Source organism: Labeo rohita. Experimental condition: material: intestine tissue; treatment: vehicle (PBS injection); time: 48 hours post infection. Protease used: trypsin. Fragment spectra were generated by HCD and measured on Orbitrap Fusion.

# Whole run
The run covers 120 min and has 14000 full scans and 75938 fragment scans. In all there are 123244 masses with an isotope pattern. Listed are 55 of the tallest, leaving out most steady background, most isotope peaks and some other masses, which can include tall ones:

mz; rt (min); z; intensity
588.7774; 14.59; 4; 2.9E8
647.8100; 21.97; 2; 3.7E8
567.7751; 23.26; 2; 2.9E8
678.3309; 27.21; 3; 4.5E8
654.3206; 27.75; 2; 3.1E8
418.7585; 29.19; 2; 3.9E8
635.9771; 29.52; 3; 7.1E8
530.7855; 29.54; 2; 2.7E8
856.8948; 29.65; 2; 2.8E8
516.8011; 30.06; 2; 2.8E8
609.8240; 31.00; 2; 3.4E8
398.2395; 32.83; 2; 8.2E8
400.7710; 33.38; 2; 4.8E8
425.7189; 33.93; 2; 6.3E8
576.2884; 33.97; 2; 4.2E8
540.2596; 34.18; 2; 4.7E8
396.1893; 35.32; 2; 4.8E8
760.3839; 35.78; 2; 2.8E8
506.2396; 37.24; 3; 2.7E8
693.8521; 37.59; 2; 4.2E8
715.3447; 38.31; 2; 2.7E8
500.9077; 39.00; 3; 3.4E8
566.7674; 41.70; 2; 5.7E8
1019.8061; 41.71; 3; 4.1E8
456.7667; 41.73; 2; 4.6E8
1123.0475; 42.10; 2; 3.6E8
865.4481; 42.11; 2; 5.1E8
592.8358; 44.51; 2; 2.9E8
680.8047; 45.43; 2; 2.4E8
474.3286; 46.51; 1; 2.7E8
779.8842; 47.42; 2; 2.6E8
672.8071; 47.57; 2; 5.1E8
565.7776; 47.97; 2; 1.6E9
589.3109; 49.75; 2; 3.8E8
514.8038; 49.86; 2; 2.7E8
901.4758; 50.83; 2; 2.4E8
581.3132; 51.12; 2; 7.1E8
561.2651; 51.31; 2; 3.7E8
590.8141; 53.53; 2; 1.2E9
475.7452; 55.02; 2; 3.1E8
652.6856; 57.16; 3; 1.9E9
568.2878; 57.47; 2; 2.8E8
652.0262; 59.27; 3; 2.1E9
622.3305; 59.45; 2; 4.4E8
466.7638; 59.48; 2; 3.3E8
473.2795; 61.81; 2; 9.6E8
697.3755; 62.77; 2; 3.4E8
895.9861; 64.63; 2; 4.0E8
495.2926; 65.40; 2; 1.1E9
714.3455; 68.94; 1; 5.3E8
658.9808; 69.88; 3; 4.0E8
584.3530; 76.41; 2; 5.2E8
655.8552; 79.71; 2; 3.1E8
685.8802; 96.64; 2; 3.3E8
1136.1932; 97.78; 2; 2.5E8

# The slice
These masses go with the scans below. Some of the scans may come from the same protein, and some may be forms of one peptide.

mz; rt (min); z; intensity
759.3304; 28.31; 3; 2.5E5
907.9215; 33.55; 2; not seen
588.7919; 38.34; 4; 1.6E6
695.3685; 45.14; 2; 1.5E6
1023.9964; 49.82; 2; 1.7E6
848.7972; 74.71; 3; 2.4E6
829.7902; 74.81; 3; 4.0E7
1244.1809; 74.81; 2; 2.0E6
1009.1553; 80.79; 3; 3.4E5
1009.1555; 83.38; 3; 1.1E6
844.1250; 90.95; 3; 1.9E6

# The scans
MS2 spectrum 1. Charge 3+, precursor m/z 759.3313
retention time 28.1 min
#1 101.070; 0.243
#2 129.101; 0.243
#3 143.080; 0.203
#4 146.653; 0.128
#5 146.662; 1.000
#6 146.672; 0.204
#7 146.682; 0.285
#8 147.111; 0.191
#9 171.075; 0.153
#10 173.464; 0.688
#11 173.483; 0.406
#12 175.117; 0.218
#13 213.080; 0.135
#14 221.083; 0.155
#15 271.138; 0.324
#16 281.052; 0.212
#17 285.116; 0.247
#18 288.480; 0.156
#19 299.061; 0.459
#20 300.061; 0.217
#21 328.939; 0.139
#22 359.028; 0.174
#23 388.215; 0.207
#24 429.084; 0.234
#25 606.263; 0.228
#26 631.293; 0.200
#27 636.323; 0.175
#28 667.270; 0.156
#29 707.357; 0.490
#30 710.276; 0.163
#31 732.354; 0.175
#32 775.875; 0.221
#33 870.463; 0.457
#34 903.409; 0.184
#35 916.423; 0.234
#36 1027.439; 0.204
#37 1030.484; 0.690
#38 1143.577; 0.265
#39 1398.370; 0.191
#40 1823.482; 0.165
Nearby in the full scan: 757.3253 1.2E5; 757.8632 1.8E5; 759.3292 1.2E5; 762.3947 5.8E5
Top hit: unknown

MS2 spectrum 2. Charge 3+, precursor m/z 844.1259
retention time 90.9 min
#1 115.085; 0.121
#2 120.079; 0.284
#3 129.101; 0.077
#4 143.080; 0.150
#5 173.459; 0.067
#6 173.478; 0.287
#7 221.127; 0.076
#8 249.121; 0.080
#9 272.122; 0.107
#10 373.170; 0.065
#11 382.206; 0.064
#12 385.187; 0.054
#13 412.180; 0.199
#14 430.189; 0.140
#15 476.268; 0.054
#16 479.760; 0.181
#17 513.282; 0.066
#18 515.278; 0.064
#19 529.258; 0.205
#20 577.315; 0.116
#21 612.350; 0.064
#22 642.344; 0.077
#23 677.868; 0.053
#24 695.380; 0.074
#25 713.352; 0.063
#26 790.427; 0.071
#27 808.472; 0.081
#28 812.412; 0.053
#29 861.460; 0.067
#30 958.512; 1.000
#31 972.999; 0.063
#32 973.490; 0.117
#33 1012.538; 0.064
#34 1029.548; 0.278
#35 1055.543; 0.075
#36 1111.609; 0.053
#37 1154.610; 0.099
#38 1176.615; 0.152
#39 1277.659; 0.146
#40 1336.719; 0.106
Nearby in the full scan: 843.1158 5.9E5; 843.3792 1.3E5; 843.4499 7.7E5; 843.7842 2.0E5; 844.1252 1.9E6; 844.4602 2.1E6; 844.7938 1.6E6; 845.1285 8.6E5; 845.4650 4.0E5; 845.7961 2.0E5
Top hit: (carb)-VETGVLKPGMVVTFAPANVTTEVK - 90%
What each peak is:
115.085 a1
120.079 imm(F)
129.101 y1-H2O
143.080 b1
221.127 int TF-CO
249.121 int TF
272.122 b2
373.170 b3
382.206 int PANV
385.187 int PGMV
412.180 b4-H2O
430.189 b4
476.268 y4
479.760 y9^2
515.278 y10^2
529.258 b5
577.315 y5
642.344 b6
677.868 b13^2
790.427 y7
861.460 y8
958.512 y9
1029.548 y10
1055.543 b10
1154.610 b11
1176.615 y11
1277.659 y12
1336.719 b13-H2O

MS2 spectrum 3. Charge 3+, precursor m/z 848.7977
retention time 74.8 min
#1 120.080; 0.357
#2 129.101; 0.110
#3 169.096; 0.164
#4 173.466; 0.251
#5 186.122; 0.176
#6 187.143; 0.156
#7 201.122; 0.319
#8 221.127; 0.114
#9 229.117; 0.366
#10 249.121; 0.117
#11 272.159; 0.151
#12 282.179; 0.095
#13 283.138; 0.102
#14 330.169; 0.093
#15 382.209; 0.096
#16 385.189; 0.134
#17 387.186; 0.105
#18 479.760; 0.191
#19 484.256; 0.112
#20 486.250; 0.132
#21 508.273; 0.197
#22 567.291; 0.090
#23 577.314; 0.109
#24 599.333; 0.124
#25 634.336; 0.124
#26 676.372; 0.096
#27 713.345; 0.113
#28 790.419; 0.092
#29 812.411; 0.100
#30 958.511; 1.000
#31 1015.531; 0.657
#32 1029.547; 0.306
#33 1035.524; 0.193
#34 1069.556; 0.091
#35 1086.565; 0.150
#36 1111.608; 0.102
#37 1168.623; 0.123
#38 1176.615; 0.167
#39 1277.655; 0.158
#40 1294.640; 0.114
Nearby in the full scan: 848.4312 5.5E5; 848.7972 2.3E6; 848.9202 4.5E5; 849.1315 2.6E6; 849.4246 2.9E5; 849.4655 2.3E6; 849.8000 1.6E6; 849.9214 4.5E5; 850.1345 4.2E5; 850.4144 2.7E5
Top hit: VETGVLK(cam)PGMVVTFAPANVTTEVK - 40%; alternatively VETGVLKPGM(cam)VVTFAPANVTTEVK - 35%
What each peak is, assuming the first:
120.080 imm(F)
129.101 y1-H2O
169.096 int AP
201.122 a2
221.127 int TF-CO
229.117 b2
249.121 int TF
283.138 int PAN
385.189 int PGMV
387.186 b4
479.760 y9^2
484.256 int PGMVV
486.250 b5
577.314 y5
599.333 b6
676.372 y6
790.419 y7
958.511 y9
1029.547 y10
1069.556 b10
1168.623 b11
1176.615 y11
1277.655 y12

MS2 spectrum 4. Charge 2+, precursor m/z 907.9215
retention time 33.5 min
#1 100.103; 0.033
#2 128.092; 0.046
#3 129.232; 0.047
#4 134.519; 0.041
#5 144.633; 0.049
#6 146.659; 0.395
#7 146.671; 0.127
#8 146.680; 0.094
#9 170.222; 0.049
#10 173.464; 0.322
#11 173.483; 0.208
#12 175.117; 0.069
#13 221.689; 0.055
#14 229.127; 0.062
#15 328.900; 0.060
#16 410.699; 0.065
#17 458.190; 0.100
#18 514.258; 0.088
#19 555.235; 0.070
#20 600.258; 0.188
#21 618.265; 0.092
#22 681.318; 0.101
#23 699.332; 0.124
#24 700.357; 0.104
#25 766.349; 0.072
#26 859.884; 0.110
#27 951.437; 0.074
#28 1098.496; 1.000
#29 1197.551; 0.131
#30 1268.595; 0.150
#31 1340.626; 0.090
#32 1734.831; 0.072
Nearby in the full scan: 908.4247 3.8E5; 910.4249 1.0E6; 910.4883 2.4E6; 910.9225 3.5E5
Top hit: GSETTAAVPGEDSVHTEK - 90%
What each peak is:
458.190 b5-H2O
514.258 y4
600.258 b7-H2O
618.265 b7
699.332 b8-H2O
700.357 y6
1098.496 y10
1197.551 y11
1268.595 y12

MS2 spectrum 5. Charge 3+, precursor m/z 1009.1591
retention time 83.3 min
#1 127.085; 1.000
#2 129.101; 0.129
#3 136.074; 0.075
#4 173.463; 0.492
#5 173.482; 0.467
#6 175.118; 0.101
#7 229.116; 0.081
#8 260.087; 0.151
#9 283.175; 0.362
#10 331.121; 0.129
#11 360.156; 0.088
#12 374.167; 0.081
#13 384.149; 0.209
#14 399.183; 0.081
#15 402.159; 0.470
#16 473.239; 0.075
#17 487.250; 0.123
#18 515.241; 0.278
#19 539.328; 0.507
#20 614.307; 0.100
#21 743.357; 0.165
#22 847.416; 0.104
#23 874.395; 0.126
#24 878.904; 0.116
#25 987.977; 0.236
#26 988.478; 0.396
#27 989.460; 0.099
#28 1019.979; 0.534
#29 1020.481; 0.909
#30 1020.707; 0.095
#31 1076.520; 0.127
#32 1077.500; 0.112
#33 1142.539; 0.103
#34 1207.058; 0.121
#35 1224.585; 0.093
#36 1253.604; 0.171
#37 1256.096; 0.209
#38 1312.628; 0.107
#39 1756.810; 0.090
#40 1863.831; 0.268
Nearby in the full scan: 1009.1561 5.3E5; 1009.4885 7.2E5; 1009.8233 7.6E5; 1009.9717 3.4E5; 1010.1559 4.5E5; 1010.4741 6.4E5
Top hit: SGDAAIVEMIPGKPM(ox)C(cam)VESFSTYPPLGR - 90%
What each peak is:
136.074 imm(Y)
175.118 y1
260.087 b3
283.175 int PGK
331.121 b4
360.156 int VEM
384.149 b5-H2O
402.159 b5
473.239 int IVEM
487.250 a6
515.241 b6
539.328 y5
614.307 b7
743.357 b8
874.395 b9
878.904 y15^2
987.977 y18-CH4SO^2
988.478 y18-CH4SO^2 M+1
1019.979 y18^2
1020.481 y18^2 M+1
1076.520 y19^2
1253.604 y11
1256.096 y22^2
1312.628 y23^2
1756.810 y15

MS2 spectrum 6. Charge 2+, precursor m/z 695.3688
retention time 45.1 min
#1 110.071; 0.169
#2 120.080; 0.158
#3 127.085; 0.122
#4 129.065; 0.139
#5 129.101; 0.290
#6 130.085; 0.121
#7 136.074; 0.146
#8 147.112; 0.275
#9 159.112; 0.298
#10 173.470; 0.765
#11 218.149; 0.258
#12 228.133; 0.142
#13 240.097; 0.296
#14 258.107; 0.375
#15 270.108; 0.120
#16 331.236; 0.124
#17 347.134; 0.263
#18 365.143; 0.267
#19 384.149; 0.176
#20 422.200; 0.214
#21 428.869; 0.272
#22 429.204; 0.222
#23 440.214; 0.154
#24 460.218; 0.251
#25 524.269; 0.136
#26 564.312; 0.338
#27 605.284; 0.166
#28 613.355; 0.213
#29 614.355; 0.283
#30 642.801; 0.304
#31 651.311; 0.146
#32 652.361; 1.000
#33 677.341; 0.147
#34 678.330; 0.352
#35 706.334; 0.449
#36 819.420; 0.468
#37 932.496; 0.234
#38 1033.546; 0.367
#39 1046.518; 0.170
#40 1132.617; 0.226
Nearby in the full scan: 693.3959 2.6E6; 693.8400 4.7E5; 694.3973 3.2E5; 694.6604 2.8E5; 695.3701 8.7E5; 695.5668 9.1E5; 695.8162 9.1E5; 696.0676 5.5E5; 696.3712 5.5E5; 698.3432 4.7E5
Top hit: EQVTLLTSQNEK - 90%
What each peak is:
129.101 y1-H2O
130.085 y1-NH3
147.112 y1
240.097 b2-H2O
258.107 b2
440.214 b4-H2O
605.284 y5
706.334 y6
819.420 y7
932.496 y8
1033.546 y9
1132.617 y10

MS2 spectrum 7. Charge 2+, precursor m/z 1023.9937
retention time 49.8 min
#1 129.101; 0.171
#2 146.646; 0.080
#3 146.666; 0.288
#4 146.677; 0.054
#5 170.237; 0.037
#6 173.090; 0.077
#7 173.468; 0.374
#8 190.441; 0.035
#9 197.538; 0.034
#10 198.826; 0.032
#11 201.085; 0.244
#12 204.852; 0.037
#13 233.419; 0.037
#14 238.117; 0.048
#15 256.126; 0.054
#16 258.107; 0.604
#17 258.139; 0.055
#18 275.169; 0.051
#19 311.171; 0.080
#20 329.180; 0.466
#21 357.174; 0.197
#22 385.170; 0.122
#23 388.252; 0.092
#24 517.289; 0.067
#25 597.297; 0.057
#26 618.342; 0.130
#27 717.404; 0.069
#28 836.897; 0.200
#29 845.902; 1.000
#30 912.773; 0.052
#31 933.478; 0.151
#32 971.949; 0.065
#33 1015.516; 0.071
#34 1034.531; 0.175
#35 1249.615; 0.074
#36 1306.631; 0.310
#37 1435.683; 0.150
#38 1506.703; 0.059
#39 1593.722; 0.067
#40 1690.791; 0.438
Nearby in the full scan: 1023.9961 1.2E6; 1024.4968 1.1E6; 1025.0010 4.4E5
Top hit: AEGVPSAEGSQTSEVTELQK - 99%
What each peak is:
129.101 y1-H2O
173.090 a2
201.085 b2
238.117 int PSA-H2O
256.126 int PSA
258.107 b3
258.139 y2-NH3
275.169 y2
329.180 a4
357.174 b4
385.170 int PSAE
388.252 y3
517.289 y4
618.342 y5
717.404 y6
836.897 y16-H2O^2
845.902 y16^2
933.478 y8
1034.531 y9
1249.615 y11
1306.631 y12
1435.683 y13
1506.703 y14
1593.722 y15
1690.791 y16

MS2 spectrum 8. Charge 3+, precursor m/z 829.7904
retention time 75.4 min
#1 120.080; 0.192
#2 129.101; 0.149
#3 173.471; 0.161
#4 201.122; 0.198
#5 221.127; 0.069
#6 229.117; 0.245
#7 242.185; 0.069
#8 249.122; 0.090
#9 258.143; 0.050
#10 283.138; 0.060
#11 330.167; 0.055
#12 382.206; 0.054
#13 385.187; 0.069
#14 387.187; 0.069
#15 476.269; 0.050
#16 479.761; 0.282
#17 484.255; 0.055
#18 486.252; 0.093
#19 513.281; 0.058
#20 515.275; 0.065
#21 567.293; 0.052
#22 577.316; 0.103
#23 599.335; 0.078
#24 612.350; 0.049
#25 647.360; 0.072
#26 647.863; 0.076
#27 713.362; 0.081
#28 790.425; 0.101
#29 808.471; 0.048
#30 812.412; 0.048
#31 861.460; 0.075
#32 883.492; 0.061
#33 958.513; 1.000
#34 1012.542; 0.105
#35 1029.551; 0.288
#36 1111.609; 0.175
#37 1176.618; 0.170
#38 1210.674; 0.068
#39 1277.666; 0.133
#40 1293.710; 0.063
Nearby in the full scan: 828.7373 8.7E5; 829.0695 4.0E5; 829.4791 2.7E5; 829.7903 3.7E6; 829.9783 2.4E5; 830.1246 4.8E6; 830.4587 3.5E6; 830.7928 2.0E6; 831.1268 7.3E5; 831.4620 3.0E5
Compared with scan 2, the neutral mass is about 43.01 Da lighter. The peaks in common include scan 2's y7, y8, y9, y9^2, y10, y10^2, y11 and y12. Moved by the same mass: that scan's b2 to 229.117, b3 to 330.167, b4 to 387.187, b5 to 486.252, b6 to 599.335.
Top hit: VETGVLKPGMVVTFAPANVTTEVK - 99%
What each peak is:
120.080 imm(F)
129.101 y1-H2O
201.122 a2
221.127 int TF-CO
229.117 b2
242.185 int LK
249.122 int TF
258.143 int TGV
283.138 int PAN
330.167 b3
382.206 int PANV
385.187 int PGMV
387.187 b4
476.269 y4
479.761 y9^2
484.255 int PGMVV
486.252 b5
515.275 y10^2
577.316 y5
599.335 b6
647.360 b13-H2O^2
647.863 b13-H2O^2 M+1
790.425 y7
861.460 y8
958.513 y9
1012.542 b10
1029.551 y10
1111.609 b11
1176.618 y11
1210.674 b12
1277.666 y12
1293.710 b13-H2O

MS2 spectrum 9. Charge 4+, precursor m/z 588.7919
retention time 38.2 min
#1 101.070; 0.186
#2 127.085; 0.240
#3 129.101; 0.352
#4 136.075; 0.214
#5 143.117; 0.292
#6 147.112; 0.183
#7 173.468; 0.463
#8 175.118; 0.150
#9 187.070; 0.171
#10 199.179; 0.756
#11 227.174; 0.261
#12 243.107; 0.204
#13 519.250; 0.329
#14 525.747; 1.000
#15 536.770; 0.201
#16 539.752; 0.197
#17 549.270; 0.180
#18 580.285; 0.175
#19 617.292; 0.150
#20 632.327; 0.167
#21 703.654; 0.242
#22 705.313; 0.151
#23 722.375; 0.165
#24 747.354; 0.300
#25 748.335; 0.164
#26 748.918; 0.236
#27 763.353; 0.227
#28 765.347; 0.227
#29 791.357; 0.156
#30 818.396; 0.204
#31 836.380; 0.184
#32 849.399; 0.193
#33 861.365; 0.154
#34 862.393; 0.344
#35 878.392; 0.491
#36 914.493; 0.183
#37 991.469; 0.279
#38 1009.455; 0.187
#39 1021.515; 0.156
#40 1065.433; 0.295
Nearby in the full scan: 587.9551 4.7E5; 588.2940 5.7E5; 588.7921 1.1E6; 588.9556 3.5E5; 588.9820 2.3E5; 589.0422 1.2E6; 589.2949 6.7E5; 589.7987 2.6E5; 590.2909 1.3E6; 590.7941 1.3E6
Top hit: LLQEHQEIQNQLDSGDKKDN - 90%
What each peak is:
101.070 imm(Q)
199.179 a2
227.174 b2
617.292 y11^2
763.353 y7
861.365 y8-NH3
878.392 y8
991.469 y9

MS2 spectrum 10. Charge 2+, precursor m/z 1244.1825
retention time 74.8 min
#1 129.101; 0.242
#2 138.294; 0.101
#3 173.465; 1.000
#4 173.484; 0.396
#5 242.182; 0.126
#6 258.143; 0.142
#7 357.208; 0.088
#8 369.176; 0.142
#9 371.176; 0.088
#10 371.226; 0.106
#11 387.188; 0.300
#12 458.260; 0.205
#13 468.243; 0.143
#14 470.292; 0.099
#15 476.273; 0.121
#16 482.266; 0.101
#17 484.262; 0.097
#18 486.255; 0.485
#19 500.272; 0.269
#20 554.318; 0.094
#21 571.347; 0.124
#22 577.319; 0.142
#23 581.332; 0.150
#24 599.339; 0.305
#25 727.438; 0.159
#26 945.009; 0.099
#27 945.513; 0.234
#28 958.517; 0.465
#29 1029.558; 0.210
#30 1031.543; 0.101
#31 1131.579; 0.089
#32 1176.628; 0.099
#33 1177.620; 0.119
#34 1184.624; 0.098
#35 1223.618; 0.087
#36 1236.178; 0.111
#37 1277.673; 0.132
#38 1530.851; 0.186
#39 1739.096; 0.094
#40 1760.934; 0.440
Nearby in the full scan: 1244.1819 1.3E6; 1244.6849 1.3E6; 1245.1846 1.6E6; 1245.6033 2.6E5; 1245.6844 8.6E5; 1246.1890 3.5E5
The same neutral mass as scan 8, in a different charge state. Recurring here: that scan's b5, b6, y4, y5, y9, y10, y11 and y12.
Top hit: VETGVLKPGMVVTFAPANVTTEVK - 90%
What each peak is:
129.101 y1-H2O
258.143 int TGV
357.208 y3-H2O
369.176 b4-H2O
387.188 b4
458.260 y4-H2O
468.243 b5-H2O
476.273 y4
484.262 int PGMVV
486.255 b5
571.347 a6
577.319 y5
581.332 b6-H2O
599.339 b6
727.438 b7
945.009 y18^2
958.517 y9
1029.558 y10
1176.628 y11
1277.673 y12
1760.934 y17

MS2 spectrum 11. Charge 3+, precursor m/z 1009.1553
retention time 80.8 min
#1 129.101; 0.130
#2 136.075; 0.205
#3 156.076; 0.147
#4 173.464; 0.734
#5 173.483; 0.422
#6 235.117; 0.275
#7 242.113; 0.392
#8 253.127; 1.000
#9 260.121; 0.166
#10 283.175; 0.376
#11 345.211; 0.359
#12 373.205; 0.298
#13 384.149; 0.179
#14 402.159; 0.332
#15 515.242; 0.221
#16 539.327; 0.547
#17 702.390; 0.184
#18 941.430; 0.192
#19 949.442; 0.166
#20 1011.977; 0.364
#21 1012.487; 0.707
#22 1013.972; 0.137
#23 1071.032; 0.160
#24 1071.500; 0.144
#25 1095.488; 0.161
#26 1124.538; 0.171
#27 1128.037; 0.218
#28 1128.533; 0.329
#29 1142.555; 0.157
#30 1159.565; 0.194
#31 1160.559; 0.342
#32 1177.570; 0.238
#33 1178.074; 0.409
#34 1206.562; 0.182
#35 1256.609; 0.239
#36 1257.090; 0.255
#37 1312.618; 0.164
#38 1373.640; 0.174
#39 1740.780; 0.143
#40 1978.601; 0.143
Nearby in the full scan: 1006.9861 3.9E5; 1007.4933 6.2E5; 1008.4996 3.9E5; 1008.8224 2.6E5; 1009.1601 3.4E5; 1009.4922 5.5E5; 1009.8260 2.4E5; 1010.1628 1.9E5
Same precursor as scan 5, but 2 min earlier. A modification may sit on another residue here, which would move the fragments between the two sites. Recurring here: that scan's b5, b6 and y5.
Top hit: SGDAAIVEM(ox)IPGKPMC(cam)VESFSTYPPLGR - 90%
What each peak is:
136.075 imm(Y)
283.175 int PGK
384.149 b5-H2O
402.159 b5
515.242 b6
539.327 y5
702.390 y6
1011.977 y18^2
1012.487 y18^2 M+1
1206.562 y21^2
1740.780 y15

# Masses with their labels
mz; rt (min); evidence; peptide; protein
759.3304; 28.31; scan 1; unassigned; -
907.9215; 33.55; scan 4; GSETTAAVPGEDSVHTEK; General vesicular transport factor p115 (A0A498NY54)
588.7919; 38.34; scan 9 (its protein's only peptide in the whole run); LLQEHQEIQNQLDSGDKKDN; Endoplasmic reticulum transmembrane protein (A0ABQ8MTS9) (rests on one peptide)
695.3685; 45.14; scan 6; EQVTLLTSQNEK; General vesicular transport factor p115 (A0A498NY54)
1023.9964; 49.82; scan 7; AEGVPSAEGSQTSEVTELQK; General vesicular transport factor p115 (A0A498NY54)
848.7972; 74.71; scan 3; VETGVLK(cam)PGMVVTFAPANVTTEVK (only a guess); Elongation factor 1-alpha (A0A498N372), if the peptide is right
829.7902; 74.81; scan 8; VETGVLKPGMVVTFAPANVTTEVK; Elongation factor 1-alpha (A0A498N372)
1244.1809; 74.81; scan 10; VETGVLKPGMVVTFAPANVTTEVK; Elongation factor 1-alpha (A0A498N372)
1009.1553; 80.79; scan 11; SGDAAIVEM(ox)IPGKPMC(cam)VESFSTYPPLGR; Elongation factor 1-alpha (A0A498N372)
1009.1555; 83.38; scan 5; SGDAAIVEMIPGKPM(ox)C(cam)VESFSTYPPLGR; Elongation factor 1-alpha (A0A498N372)
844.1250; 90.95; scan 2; (carb)-VETGVLKPGMVVTFAPANVTTEVK; Elongation factor 1-alpha (A0A498N372)

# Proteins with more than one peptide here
- Scans 2, 5, 8, 10 and 11: 2 peptides of Elongation factor 1-alpha (ROHU_020751, A0A498N372). These scans cover residues 267-290 and 396-423 of its 462 residues. Scan 3 may belong here too.
- Scans 4, 6 and 7: 3 peptides of General vesicular transport factor p115 (ROHU_014100, A0A498NY54). These scans cover residues 1041-1052, 1135-1154 and 1183-1200 of its 1715 residues.